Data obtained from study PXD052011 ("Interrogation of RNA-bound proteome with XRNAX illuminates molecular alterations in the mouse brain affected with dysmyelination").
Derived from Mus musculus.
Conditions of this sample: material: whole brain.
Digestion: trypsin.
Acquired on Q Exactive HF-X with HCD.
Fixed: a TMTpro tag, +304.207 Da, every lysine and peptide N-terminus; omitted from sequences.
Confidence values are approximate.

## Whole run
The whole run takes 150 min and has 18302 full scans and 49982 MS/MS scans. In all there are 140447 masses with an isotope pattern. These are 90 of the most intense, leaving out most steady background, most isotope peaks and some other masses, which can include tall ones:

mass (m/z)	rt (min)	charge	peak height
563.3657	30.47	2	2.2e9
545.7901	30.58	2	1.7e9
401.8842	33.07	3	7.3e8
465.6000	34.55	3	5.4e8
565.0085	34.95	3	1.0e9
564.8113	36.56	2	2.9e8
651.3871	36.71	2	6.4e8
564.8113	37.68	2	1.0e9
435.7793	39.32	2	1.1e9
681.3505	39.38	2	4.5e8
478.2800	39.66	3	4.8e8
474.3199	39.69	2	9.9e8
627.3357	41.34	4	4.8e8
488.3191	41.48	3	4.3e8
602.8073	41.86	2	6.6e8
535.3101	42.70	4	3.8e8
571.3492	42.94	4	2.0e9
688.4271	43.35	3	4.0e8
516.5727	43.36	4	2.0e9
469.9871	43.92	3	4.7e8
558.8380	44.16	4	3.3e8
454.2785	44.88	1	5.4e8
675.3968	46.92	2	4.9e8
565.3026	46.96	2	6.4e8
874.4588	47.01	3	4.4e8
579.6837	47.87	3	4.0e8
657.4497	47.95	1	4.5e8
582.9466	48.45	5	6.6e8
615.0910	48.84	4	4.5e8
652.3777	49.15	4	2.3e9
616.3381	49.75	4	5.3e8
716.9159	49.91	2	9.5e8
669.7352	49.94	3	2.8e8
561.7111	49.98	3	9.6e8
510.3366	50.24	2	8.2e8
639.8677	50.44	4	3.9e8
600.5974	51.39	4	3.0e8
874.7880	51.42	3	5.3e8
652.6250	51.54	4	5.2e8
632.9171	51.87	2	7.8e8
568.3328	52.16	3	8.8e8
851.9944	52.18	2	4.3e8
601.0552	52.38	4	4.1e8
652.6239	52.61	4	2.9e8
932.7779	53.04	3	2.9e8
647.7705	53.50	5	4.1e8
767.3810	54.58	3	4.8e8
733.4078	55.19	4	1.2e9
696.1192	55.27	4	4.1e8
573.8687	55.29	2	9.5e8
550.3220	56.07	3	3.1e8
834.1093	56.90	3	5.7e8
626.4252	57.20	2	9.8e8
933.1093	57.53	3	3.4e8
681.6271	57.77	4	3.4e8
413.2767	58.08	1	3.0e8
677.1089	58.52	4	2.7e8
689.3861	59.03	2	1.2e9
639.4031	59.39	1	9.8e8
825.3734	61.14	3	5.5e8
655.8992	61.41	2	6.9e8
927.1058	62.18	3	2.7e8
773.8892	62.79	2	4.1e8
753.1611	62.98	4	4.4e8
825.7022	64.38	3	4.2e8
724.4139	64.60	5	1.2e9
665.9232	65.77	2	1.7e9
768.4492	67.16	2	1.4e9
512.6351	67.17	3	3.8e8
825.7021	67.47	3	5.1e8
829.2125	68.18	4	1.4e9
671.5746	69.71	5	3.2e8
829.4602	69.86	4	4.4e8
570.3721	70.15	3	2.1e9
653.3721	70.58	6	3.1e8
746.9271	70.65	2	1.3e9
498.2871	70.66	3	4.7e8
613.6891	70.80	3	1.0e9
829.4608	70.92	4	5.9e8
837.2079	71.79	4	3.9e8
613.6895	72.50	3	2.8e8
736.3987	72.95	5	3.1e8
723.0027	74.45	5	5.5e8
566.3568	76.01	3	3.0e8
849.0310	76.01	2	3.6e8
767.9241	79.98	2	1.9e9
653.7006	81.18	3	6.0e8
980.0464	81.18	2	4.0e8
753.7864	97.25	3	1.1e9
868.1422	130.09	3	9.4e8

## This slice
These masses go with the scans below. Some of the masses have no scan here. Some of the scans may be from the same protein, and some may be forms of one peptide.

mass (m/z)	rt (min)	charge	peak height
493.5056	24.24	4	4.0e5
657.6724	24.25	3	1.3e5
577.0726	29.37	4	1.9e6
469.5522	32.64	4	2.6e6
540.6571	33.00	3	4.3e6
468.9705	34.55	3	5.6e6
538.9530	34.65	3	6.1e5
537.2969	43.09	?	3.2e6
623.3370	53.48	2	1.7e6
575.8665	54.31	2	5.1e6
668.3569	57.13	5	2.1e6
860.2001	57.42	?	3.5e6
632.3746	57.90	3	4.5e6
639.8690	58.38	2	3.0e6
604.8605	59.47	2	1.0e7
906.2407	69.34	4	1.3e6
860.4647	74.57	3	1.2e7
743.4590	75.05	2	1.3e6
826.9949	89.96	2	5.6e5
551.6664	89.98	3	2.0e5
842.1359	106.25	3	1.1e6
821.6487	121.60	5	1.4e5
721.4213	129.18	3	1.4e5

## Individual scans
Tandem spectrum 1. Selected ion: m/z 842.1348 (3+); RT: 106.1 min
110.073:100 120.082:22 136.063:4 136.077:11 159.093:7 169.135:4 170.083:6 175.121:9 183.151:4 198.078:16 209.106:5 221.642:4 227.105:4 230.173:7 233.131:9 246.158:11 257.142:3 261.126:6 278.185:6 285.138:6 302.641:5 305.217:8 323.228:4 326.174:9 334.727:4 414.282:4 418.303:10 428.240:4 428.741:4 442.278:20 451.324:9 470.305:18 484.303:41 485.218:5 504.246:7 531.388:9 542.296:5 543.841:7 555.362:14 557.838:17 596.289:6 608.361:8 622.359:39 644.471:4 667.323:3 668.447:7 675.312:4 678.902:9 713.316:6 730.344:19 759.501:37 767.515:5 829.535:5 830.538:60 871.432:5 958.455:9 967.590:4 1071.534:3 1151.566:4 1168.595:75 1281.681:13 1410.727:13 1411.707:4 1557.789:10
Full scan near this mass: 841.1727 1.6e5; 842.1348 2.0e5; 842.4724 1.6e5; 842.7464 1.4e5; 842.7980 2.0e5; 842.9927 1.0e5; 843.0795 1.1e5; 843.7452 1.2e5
Identified fragments: 175.121 y1+ +R, 246.158 y2+ +A, 504.246 y4+ +EE, 730.344 y6+ +PE, 958.455 y8+ +DI, 1071.534 y9+ +L, 1168.595 y10+ +P, 1281.681 y11+ +L, 1410.727 y12+ +E, 1557.789 y13+ +F, 418.303 b1+ +I, 531.388 b2+ +L, 644.471 b3+ +L, 759.501 b4+ +D, 830.538 b5+ +A, 967.590 b6+ +H, 484.303 b6++, 557.838 b7++ +F, 622.359 b8++ +E, 678.902 b9++ +L, 713.316 y6-NH3+, 1151.566 y10-NH3+, 209.106 int AH, 227.105 int PE, 257.142 int HF-CO, 285.138 int HF, 326.174 int PLD, 485.218 int AHFE, 110.073 imm(H), 120.082 imm(F), 305.217 intact tag
Putative peptide: ILLDAHFELPLDIPEEEAR
Reliability: almost certain, 99%
Lower-ranked matches: none in contention
Protein: Protein unc-13 homolog A (Unc13a, Q4KUS2)

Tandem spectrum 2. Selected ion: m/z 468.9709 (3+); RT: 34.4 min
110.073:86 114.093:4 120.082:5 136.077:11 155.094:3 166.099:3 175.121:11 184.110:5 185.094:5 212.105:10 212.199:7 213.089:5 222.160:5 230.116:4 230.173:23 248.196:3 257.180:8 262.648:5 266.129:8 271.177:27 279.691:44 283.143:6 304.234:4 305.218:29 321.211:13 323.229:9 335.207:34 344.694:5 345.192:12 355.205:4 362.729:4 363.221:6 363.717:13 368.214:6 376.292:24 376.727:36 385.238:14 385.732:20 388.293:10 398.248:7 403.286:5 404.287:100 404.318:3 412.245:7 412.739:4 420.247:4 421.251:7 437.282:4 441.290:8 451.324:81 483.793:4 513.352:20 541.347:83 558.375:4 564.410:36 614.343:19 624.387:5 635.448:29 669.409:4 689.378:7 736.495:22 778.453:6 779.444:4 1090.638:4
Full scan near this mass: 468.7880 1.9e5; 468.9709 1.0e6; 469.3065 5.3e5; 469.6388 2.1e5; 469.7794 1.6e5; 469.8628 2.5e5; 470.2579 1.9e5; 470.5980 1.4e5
Identified fragments: 451.324 y1+ +K, 564.410 y2+ +I, 635.448 y3+ +A, 736.495 y4+ +T, 404.287 b1+ +V, 541.347 b2+ +H, 271.177 b2++, 669.409 b3+ +Q, 335.207 b3++, 385.732 b4++ +T, 421.251 b5++ +A, 376.727 b4-H2O++, 412.245 b5-H2O++, 412.739 b5-NH3++, 376.292 a1+, 513.352 a2+, 212.105 int QT-H2O, 230.116 int QT, 266.129 int HQ, 110.073 imm(H), 305.218 intact tag
Putative peptide: VHQTAIK
Reliability: almost certain, 98%
Lower-ranked matches: none in contention
Protein: Y-box-binding protein 1 (Ybx1, P62960) (or a close relative)

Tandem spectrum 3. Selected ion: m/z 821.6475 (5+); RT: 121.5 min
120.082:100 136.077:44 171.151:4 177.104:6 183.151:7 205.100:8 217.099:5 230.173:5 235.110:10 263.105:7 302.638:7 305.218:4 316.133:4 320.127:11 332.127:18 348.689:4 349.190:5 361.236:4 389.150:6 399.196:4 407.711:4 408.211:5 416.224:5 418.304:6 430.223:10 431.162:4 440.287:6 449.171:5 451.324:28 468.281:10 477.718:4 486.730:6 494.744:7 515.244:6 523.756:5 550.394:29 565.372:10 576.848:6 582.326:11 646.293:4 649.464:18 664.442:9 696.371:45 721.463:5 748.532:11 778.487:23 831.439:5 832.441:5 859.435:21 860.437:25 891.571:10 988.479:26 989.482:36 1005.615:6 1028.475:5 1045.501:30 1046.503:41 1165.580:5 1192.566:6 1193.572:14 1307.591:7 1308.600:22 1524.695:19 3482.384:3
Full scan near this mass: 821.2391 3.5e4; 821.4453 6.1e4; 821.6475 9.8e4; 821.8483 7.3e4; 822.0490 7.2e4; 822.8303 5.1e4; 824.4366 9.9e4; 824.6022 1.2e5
Identified fragments: 451.324 y1+ +K, 550.394 y2+ +V, 649.464 y3+ +V, 748.532 y4+ +V, 418.304 b1+ +L, 565.372 b2+ +F, 664.442 b3+ +V, 721.463 b4+ +G, 778.487 b5+ +G, 891.571 b6+ +L, 1005.615 b7+ +N, 120.082 imm(F), 305.218 intact tag
Putative peptide: LFVGGLNFNTDEQALEDHFSSFGPISEVVVVK isolated at M+1
Reliability: more likely than not, 75%
Lower-ranked matches: LFVGGLNFN[Deamidated]TDEQALEDHFSSFGPISEVVVVK [less likely, 10%]
Protein: RNA-binding protein 3 (Rbm3, O89086)

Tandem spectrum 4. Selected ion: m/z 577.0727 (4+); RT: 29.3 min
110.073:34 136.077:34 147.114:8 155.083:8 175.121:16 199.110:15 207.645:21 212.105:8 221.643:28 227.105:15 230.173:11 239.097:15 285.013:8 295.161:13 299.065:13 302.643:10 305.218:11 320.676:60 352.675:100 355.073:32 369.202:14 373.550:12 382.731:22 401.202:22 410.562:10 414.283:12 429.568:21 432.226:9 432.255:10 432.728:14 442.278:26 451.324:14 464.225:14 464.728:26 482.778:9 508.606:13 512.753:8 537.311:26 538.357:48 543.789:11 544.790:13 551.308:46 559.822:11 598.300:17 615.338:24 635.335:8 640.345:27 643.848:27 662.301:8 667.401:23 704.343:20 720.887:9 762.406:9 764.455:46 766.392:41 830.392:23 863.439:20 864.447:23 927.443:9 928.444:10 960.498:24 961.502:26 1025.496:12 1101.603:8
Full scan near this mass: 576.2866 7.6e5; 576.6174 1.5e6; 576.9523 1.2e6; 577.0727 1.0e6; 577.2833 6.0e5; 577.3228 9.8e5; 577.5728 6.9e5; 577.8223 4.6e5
Identified fragments: 451.324 y1+ +K, 538.357 y2+ +S, 667.401 y3+ +E, 764.455 y4+ +P, 382.731 y4++, 432.255 b5++, 482.778 b6++ +T, 1101.603 b7+ +H, 551.308 b7++, 615.338 b8++ +Q, 410.562 b8+++, 643.848 b9++ +G, 429.568 b9+++, 720.887 b11++ +PG, 635.335 b9-NH3++, 762.406 b12-H2O++, 212.105 int GPG, 110.073 imm(H), 305.218 intact tag
Putative peptide: RVSSETHQGPGTPESK
Reliability: almost certain, 99%
Lower-ranked matches: none in contention
Protein: Nuclear mitotic apparatus protein 1 (Numa1, E9Q7G0)

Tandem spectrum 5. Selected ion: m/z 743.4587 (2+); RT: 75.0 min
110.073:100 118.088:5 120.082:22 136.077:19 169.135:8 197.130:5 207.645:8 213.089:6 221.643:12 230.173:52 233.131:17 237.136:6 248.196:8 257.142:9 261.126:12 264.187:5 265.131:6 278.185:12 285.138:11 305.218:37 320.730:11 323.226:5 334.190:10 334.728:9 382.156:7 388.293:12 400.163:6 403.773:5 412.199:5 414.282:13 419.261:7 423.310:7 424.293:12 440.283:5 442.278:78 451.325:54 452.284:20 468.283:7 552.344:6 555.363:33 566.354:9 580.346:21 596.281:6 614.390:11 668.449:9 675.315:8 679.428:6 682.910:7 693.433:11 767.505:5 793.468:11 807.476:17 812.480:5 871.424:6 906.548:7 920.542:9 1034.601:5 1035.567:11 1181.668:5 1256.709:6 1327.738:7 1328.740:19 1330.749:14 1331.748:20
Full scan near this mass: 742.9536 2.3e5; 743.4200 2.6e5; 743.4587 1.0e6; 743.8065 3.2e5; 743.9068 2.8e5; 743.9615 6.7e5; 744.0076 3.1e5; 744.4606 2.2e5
Identified fragments: 451.325 y1+ +K, 566.354 y2+ +D, 679.428 y3+ +L, 793.468 y4+ +N, 906.548 y5+ +L, 1034.601 y6+ +Q, 452.284 b1+ +F, 580.346 b2+ +Q, 693.433 b3+ +L, 807.476 b4+ +N, 920.542 b5+ +L, 1035.567 b6+ +D, 424.293 a1+, 552.344 a2+, 120.082 imm(F)
Putative peptide: FQLNLDK
Reliability: almost certain, 98%
Lower-ranked matches: none in contention
Protein: Protein kinase C binding protein 1 (Zmynd8, Q80Y82)

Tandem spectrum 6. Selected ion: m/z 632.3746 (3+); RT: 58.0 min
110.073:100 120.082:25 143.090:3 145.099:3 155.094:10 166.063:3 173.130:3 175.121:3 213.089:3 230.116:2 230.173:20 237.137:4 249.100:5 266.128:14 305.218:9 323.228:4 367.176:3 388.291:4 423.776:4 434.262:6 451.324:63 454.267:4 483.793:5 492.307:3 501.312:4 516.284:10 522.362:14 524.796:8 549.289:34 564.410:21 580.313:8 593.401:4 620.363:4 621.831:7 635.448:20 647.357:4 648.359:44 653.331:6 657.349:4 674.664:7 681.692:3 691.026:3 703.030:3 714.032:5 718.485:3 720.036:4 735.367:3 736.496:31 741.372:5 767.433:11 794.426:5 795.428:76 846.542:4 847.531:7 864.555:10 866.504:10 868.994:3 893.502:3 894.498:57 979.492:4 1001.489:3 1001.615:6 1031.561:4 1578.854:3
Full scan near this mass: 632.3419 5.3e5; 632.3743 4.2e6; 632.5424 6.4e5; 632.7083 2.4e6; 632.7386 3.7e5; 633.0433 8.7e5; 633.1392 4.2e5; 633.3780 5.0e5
Compared with scan 2, the neutral mass is about 490.21 Da heavier. The peaks in common include scan 2's y1+, y2+, y3+ and y4+. Shifted by that mass, divided by the ion's charge: that scan's b1+ to 894.498 (b5+ here), b2+ to 1031.561 (b6+ here), b2++ to 516.284 (b6++ here), b3++ to 580.313 (b7++ here).
Identified fragments: 451.324 y1+ +K, 564.410 y2+ +I, 635.448 y3+ +A, 736.496 y4+ +T, 864.555 y5+ +Q, 1001.615 y6+ +H, 501.312 y6++, 434.262 b1+ +E, 549.289 b2+ +D, 648.359 b3+ +V, 795.428 b4+ +F, 894.498 b5+ +V, 1031.561 b6+ +H, 516.284 b6++, 580.313 b7++ +Q, 718.485 y4-H2O+, 846.542 y5-H2O+, 847.531 y5-NH3+, 423.776 y5-H2O++, 492.307 y6-H2O++, 621.831 b8-H2O++, 657.349 b9-H2O++, 620.363 a3+, 767.433 a4+, 866.504 a5+, 230.116 int QT, 237.137 int VH, 266.128 int HQ, 367.176 int HQT, 110.073 imm(H), 120.082 imm(F), 305.218 intact tag
Putative peptide: EDVFVHQTAIK
Reliability: almost certain, 99%
Lower-ranked matches: none in contention
Protein: Y-box-binding protein 1 (Ybx1, P62960) (or a close relative)

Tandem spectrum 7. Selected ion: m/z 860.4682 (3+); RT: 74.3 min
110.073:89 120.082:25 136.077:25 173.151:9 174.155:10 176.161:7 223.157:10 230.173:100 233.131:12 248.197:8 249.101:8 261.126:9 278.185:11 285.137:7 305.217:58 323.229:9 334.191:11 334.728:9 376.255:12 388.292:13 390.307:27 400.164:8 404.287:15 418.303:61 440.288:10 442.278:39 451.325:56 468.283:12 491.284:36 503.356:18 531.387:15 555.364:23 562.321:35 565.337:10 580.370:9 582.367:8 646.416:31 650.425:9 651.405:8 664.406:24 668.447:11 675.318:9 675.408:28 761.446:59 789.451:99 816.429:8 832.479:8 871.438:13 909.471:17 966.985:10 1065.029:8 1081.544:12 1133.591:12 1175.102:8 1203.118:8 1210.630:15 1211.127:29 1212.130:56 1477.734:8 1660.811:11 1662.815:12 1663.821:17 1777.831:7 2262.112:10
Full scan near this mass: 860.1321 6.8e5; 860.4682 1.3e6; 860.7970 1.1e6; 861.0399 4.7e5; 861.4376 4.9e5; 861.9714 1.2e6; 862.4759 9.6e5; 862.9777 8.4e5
Identified fragments: 451.325 y1+ +K, 580.370 y2+ +E, 651.405 y3+ +A, 909.471 y12++, 966.985 y13++ +D, 646.416 b3+ +DLI, 761.446 b4+ +D, 120.082 imm(F), 136.077 imm(Y), 305.217 intact tag
Putative peptide: DLIDFDDRQQIYTAEK isolated at M+1
Reliability: about even, 45%
Lower-ranked matches: none in contention
Protein: Desmoplakin (Dsp, E9Q557), if the peptide is right

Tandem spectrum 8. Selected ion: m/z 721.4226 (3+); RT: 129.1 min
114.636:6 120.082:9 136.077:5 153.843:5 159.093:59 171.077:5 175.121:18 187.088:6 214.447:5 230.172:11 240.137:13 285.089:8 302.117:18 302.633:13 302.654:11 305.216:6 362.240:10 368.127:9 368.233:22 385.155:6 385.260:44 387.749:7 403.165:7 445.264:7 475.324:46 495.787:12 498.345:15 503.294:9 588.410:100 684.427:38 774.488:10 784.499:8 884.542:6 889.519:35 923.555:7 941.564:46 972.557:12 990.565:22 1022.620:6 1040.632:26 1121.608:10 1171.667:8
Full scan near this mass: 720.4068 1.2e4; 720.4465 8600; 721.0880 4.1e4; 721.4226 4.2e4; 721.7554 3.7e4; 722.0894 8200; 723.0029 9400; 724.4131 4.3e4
Identified fragments: 175.121 y1+ +R, 385.260 y3+ +PL, 498.345 y4+ +I, 684.427 y5+ +W, 884.542 y7+ +TV, 941.564 y8+ +G, 1040.632 y9+ +V, 1171.667 y10+ +M, 362.240 b1+ +G, 475.324 b2+ +L, 588.410 b3+ +I, 774.488 b4+ +W, 889.519 b5+ +D, 990.565 b6+ +T, 1121.608 b7+ +M, 368.233 y3-NH3+, 923.555 y8-H2O+, 1022.620 y9-H2O+, 972.557 b6-H2O+, 302.117 int WD, 385.155 int WDT-H2O, 403.165 int WDT, 159.093 imm(W), 305.216 intact tag
Putative peptide: GLIWDTMVGTVWIPLR isolated at M+1
Reliability: almost certain, 99%
Lower-ranked matches: none in contention
Protein: Protein unc-13 homolog A (Unc13a, Q4KUS2)

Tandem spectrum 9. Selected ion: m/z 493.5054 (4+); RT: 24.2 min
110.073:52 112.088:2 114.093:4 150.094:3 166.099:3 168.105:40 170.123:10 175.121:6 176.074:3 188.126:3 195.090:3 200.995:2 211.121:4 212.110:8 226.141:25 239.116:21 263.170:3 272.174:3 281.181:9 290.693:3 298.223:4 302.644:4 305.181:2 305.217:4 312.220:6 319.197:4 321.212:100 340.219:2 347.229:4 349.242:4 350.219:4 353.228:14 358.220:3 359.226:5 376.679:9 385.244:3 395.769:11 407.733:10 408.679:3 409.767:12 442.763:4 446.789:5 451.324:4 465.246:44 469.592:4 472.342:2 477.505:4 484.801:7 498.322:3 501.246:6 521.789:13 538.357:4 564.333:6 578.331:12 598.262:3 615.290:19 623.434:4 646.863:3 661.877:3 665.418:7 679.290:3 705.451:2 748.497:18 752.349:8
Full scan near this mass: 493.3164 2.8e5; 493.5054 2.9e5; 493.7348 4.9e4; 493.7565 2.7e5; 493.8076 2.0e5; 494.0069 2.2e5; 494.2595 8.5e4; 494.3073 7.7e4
Identified fragments: 175.121 y1+ +R, 679.290 y5+, 408.679 y6++ +H, 350.219 b3++ +RTH, 407.733 b4++ +N[Deamidated], 465.246 b5++ +D, 521.789 b6++ +I, 578.331 b7++ +I, 646.863 b8++ +H, 469.592 b9+++ +N, 501.246 y4-CH4SO+, 615.290 y5-CH4SO+, 752.349 y6-CH4SO+, 376.679 y6-CH4SO++, 477.505 p-CH4SO++++, 110.073 imm(H), 112.088 imm(R-NH3), 305.217 intact tag
Putative peptide: RTHN[Deamidated]DIIHNENM[Oxidation]R
Reliability: almost certain, 98%
Lower-ranked matches: none in contention
Protein: Ezrin (Ezr, P26040)

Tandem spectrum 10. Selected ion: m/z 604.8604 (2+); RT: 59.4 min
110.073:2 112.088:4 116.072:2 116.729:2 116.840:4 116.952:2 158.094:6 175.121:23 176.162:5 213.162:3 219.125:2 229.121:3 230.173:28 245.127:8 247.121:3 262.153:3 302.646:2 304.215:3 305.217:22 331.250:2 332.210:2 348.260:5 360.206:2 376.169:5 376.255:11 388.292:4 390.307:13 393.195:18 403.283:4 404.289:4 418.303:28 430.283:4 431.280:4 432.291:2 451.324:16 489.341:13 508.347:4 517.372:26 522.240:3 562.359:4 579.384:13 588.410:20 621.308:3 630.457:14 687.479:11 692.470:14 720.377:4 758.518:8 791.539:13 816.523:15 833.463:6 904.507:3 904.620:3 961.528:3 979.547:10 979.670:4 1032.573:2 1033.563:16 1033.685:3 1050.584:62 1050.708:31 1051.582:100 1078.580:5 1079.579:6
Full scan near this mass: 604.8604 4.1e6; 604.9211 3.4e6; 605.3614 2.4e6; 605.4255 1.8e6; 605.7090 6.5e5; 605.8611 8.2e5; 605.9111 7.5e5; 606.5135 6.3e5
Identified fragments: 175.121 y1+ +R, 262.153 y2+ +S, 393.195 y3+ +M, 522.240 y4+ +E, 621.308 y5+ +V, 720.377 y6+ +V, 833.463 y7+ +L, 376.255 b1+ +A, 489.341 b2+ +L, 588.410 b3+ +V, 687.479 b4+ +V, 816.523 b5+ +E, 158.094 y1-NH3+, 245.127 y2-NH3+, 376.169 y3-NH3+, 302.646 y5-NH3++, 348.260 a1+, 112.088 imm(R-NH3), 305.217 intact tag
Putative peptide: ALVVEMSR
Reliability: almost certain, 99%
Lower-ranked matches: none in contention
Protein: RNA-binding protein 14 (Rbm14, Q8C2Q3)

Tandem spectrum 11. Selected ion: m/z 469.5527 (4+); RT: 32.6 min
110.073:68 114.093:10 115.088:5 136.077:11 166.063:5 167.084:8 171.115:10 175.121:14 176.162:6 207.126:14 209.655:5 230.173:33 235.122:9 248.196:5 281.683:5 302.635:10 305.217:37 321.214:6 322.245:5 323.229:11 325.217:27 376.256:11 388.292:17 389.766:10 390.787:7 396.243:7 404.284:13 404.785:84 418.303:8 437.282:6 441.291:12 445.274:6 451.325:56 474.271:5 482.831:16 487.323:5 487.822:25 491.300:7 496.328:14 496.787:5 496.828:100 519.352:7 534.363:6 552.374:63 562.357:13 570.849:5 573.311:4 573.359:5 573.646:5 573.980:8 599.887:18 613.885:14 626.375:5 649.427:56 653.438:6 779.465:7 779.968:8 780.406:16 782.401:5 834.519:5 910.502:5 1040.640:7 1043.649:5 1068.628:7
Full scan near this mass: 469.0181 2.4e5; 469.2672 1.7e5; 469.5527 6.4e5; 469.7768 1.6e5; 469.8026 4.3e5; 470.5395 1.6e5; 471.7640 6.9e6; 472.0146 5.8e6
Identified fragments: 451.325 y1+ +K, 552.374 y2+ +T, 649.427 y3+ +P, 325.217 y3++, 376.256 b1+ +A, 404.785 b2++ +K, 496.828 b4++ +PS, 613.885 b6++ +PH, 534.363 y2-H2O+, 487.822 b4-H2O++, 207.126 int PH-CO, 235.122 int PH, 110.073 imm(H), 305.217 intact tag
Putative peptide: AKPSPHPTK
Reliability: almost certain, 98%
Lower-ranked matches: none in contention
Protein: Protein kinase C binding protein 1 (Zmynd8, Q80Y82)

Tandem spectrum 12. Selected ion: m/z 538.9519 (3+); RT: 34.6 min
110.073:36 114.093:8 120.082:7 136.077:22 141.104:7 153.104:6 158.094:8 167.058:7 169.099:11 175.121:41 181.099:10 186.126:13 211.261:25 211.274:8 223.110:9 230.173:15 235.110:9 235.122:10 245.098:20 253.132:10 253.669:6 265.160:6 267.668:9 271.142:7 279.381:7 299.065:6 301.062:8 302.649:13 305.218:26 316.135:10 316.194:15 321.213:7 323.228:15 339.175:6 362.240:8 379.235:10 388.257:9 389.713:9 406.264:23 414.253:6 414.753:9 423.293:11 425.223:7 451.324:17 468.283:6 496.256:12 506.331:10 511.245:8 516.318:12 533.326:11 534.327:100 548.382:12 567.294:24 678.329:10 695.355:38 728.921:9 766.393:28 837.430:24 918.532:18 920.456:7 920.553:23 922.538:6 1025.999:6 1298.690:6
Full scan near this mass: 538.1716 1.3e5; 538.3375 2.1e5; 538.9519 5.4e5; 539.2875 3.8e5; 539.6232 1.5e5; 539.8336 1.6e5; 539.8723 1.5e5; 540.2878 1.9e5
Identified fragments: 175.121 y1+ +R, 425.223 y3+ +SY, 496.256 y4+ +A, 567.294 y5+ +A, 695.355 y6+ +Q, 766.393 y7+ +A, 837.430 y8+ +A, 406.264 b1+ +T, 534.327 b2+ +Q, 158.094 y1-NH3+, 678.329 y6-NH3+, 339.175 y6-H2O++, 516.318 b2-H2O+, 506.331 a2+, 271.142 int AAQ, 316.135 int PM[Oxidation]A, 136.077 imm(Y), 305.218 intact tag
Putative peptide: TQPM[Oxidation]AAQAASYR
Reliability: almost certain, 99%
Lower-ranked matches: none in contention
Protein: RNA-binding protein 14 (Rbm14, Q8C2Q3)

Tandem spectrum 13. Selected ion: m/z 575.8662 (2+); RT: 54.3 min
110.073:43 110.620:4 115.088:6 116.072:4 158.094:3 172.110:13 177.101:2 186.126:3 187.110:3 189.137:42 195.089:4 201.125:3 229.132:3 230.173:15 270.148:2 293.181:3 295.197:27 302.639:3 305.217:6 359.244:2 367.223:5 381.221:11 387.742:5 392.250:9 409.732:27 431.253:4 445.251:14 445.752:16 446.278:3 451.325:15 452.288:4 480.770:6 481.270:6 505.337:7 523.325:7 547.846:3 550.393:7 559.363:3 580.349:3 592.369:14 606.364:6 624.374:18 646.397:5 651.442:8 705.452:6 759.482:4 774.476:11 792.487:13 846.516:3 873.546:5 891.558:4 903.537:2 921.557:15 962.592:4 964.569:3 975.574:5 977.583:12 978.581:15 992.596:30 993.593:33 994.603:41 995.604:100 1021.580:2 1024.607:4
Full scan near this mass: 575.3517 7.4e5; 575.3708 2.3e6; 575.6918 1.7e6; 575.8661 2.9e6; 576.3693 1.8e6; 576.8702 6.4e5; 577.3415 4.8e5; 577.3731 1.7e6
Identified fragments: 359.244 y3+ +LAR, 446.278 y4+ +S, 559.363 y5+ +L, 646.397 y6+ +S, 759.482 y7+ +L, 392.250 b1+ +S, 505.337 b2+ +L, 592.369 b3+ +S, 705.452 b4+ +L, 792.487 b5+ +S, 158.094 y1-NH3+, 229.132 y2-NH3+, 774.476 b5-H2O+, 305.217 intact tag
Putative peptide: SLSLSLAR
Reliability: highly likely, 90%
Lower-ranked matches: none in contention
Protein: Adhesion G-protein coupled receptor V1 (Adgrv1, Q8VHN7)

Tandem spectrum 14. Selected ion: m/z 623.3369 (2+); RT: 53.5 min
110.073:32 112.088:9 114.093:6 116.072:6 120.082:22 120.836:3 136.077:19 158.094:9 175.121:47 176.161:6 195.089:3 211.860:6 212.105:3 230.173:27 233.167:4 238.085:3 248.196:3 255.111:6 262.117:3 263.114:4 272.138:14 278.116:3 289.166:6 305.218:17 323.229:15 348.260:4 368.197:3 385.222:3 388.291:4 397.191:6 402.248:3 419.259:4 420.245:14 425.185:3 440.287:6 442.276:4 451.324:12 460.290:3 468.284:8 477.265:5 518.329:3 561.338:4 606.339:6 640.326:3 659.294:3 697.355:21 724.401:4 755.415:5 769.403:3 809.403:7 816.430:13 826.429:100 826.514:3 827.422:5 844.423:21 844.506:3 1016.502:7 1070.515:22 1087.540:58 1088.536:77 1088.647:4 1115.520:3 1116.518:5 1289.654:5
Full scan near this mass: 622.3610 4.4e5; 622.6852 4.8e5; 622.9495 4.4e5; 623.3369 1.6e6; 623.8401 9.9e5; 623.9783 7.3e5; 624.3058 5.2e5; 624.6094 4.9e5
Identified fragments: 175.121 y1+ +R, 289.166 y2+ +N, 402.248 y3+ +I, 606.339 y5+ +GF, 769.403 y6+ +Y, 826.429 y7+ +G, 420.245 b1+ +N[Deamidated], 477.265 b2+ +G, 640.326 b3+ +Y, 697.355 b4+ +G, 844.423 b5+ +F, 158.094 y1-NH3+, 272.138 y2-NH3+, 385.222 y3-NH3+, 809.403 y7-NH3+, 816.430 a5+, 278.116 int GYG, 425.185 int GYGF, 112.088 imm(R-NH3), 120.082 imm(F), 136.077 imm(Y), 305.218 intact tag
Putative peptide: N[Deamidated]GYGFINR
Reliability: almost certain, 99%
Lower-ranked matches: none in contention
Protein: Y-box-binding protein 1 (Ybx1, P62960) (or a close relative)

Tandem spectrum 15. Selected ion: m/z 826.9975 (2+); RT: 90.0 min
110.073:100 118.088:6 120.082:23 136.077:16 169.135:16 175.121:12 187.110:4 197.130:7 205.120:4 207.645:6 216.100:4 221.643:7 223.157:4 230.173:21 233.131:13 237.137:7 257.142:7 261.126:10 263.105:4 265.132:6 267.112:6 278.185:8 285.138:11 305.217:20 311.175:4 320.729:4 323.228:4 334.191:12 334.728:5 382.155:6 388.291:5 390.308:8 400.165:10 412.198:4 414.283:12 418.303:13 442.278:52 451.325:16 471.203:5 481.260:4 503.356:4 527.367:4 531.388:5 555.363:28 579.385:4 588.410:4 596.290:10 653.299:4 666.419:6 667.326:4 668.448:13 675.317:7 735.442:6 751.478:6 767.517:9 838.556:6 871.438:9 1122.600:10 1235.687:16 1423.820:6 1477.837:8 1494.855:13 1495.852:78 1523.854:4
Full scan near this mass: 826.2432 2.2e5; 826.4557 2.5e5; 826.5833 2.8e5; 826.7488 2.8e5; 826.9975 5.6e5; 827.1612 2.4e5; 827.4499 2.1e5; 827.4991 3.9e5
Identified fragments: 175.121 y1+ +R, 1122.600 y10+, 1235.687 y11+ +L, 418.303 b1+ +I, 531.388 b2+ +L, 588.410 b3+ +G, 751.478 b4+ +Y, 390.308 a1+, 136.077 imm(Y), 305.217 intact tag
Putative peptide: ILGYLNSNVLSR
Reliability: highly likely, 90%
Lower-ranked matches: none in contention
Protein: Sodium-dependent neutral amino acid transporter SLC6A17 (Slc6a17, Q8BJI1)

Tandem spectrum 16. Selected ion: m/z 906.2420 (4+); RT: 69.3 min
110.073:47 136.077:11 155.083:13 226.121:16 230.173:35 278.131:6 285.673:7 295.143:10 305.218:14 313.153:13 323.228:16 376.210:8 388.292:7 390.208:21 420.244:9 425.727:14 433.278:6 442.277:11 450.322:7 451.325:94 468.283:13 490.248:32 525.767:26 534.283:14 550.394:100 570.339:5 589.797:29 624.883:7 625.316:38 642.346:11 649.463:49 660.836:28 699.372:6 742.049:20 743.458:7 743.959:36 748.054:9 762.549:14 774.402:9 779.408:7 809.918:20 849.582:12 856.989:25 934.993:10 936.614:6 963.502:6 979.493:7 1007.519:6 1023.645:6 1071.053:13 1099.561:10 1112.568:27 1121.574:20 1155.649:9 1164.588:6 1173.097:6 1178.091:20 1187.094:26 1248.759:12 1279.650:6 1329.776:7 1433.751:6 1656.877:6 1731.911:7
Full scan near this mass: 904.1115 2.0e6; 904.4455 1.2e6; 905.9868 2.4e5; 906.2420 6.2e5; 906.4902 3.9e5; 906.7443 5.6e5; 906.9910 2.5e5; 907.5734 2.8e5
Identified fragments: 451.325 y1+ +K, 550.394 y2+ +V, 649.463 y3+ +V, 762.549 y4+ +L, 849.582 y5+ +S, 936.614 y6+ +S, 1023.645 y7+ +S, 1248.759 y10+ +PGA, 624.883 y10++, 468.283 b1+ +Y, 642.346 b3+ +SS, 779.408 b4+ +H, 390.208 b4++, 425.727 b5++ +A, 979.493 b6+ +E, 490.248 b6++, 525.767 b7++ +A, 589.797 b8++ +Q, 625.316 b9++ +A, 660.836 b10++ +A, 1433.751 b11+ +I, 774.402 b12++ +N, 809.918 b13++ +A, 1731.911 b14+ +L, 934.993 b15++ +H, 963.502 b16++ +G, 1071.053 b18++ +SQ, 1121.574 b19++ +T, 748.054 b19+++, 1187.094 b20++ +M, 1112.568 b19-H2O++, 1178.091 b20-H2O++, 155.083 int PG, 226.121 int PGA, 313.153 int PGAS, 110.073 imm(H), 136.077 imm(Y), 305.218 intact tag
Putative peptide: YSSHAEAQAAINALHGSQTMPGASSSLVVK isolated at M+1
Reliability: almost certain, 99%
Lower-ranked matches: none in contention
Protein: CUGBP Elav-like family member 4 (Celf4, Q7TSY6)

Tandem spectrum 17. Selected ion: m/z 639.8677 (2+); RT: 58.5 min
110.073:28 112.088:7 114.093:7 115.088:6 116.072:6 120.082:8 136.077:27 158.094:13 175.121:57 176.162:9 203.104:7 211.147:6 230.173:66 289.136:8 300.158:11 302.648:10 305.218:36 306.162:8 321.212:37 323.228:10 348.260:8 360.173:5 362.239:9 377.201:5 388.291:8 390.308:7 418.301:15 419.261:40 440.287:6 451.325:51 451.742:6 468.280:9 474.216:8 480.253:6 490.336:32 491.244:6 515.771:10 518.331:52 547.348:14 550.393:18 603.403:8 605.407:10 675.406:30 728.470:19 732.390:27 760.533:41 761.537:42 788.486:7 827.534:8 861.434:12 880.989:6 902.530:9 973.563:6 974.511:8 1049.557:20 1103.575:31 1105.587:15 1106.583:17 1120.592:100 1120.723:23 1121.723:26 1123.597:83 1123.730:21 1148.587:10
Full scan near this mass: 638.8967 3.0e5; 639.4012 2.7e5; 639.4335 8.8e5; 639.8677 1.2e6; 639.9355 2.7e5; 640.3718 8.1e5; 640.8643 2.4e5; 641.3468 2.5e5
Identified fragments: 175.121 y1+ +R, 306.162 y2+ +M, 377.201 y3+ +A, 491.244 y4+ +N, 732.390 y6+ +QL, 861.434 y7+ +E, 418.301 b1+ +L, 547.348 b2+ +E, 675.406 b3+ +Q, 788.486 b4+ +L, 902.530 b5+ +N, 973.563 b6+ +A, 158.094 y1-NH3+, 289.136 y2-NH3+, 360.173 y3-NH3+, 474.216 y4-NH3+, 390.308 a1+, 112.088 imm(R-NH3), 305.218 intact tag
Putative peptide: LEQLNAMR
Reliability: almost certain, 99%
Lower-ranked matches: none in contention
Protein: Protein unc-13 homolog A (Unc13a, Q4KUS2)

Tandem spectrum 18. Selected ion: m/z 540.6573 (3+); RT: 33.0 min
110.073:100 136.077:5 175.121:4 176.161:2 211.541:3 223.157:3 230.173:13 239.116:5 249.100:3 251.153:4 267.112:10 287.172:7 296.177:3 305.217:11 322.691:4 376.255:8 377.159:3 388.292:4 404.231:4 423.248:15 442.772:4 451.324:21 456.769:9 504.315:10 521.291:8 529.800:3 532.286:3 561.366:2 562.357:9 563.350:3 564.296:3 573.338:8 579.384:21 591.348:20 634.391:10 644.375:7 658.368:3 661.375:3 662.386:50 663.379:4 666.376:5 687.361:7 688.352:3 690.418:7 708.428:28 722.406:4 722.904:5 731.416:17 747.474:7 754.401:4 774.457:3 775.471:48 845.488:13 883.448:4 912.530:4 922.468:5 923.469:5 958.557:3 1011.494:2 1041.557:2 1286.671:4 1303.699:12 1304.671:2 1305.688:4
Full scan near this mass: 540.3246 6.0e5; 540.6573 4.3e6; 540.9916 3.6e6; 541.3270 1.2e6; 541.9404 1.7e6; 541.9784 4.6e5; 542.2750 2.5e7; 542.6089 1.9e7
Identified fragments: 451.324 y1+ +K, 579.384 y2+ +Q, 708.428 y3+ +E, 845.488 y4+ +H, 423.248 y4++, 376.255 b1+ +A, 504.315 b2+ +Q, 591.348 b3+ +S, 662.386 b4+ +A, 775.471 b5+ +L, 912.530 b6+ +H, 456.769 b6++, 521.291 b7++ +E, 562.357 y2-NH3+, 690.418 y3-H2O+, 573.338 b3-H2O+, 644.375 b4-H2O+, 563.350 a3+, 634.391 a4+, 747.474 a5+, 223.157 int LH-CO, 239.116 int HE-CO, 249.100 int HE-H2O, 251.153 int LH, 267.112 int HE, 110.073 imm(H), 305.217 intact tag
Putative peptide: AQSALHEQK
Reliability: almost certain, 99%
Lower-ranked matches: none in contention
Protein: CUGBP Elav-like family member 4 (Celf4, Q7TSY6) (or a close relative)

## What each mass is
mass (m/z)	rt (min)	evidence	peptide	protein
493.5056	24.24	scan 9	RTHN[Deamidated]DIIHNENM[Oxidation]R	Ezr
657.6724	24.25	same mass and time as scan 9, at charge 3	RTHN[Deamidated]DIIHNENM[Oxidation]R	Ezr
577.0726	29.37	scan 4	RVSSETHQGPGTPESK	Numa1
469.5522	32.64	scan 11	AKPSPHPTK	Zmynd8
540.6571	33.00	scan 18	AQSALHEQK	Celf4 (or a close relative)
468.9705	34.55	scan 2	VHQTAIK	Ybx1 (or a close relative)
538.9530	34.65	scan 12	TQPM[Oxidation]AAQAASYR	Rbm14
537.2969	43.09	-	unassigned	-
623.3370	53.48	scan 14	N[Deamidated]GYGFINR	Ybx1 (or a close relative)
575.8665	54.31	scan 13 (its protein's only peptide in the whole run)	SLSLSLAR	Adgrv1 (rests on one peptide)
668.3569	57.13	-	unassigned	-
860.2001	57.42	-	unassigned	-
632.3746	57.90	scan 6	EDVFVHQTAIK	Ybx1 (or a close relative)
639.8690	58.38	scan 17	LEQLNAMR	Unc13a
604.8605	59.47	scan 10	ALVVEMSR	Rbm14
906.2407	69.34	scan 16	YSSHAEAQAAINALHGSQTMPGASSSLVVK isolated at M+1	Celf4
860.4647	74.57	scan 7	DLIDFDDRQQIYTAEK isolated at M+1 (only a guess)	Dsp, if the peptide is right
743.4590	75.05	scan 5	FQLNLDK	Zmynd8
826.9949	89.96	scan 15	ILGYLNSNVLSR	Slc6a17
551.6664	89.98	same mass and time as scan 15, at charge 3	ILGYLNSNVLSR	Slc6a17
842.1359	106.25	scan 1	ILLDAHFELPLDIPEEEAR	Unc13a
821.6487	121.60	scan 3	LFVGGLNFNTDEQALEDHFSSFGPISEVVVVK isolated at M+1 (uncertain)	Rbm3
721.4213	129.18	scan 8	GLIWDTMVGTVWIPLR isolated at M+1	Unc13a

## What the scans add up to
- Scans 1, 8 and 17: 3 peptides of Protein unc-13 homolog A (Unc13a, Q4KUS2). These scans cover residues 68-83, 121-139 and 145-152 of its 1712 residues.
- Scans 2, 6 and 14: 3 peptides of Y-box-binding protein 1 (Ybx1, P62960). These scans cover residues 68-75 and 80-90 of its 322 residues. Each could also come from a close relative.
- Scans 5 and 11: 2 peptides of Protein kinase C binding protein 1 (Zmynd8, Q80Y82). These scans cover residues 582-588 and 705-713 of its 1255 residues.
- Scans 10 and 12: 2 peptides of RNA-binding protein 14 (Rbm14, Q8C2Q3). These scans cover residues 65-72 and 263-274 of its 669 residues.
- Scans 16 and 18: 2 peptides of CUGBP Elav-like family member 4 (Celf4, Q7TSY6). These scans cover residues 111-119 and 199-228 of its 486 residues. 1 of the peptides could also come from a close relative.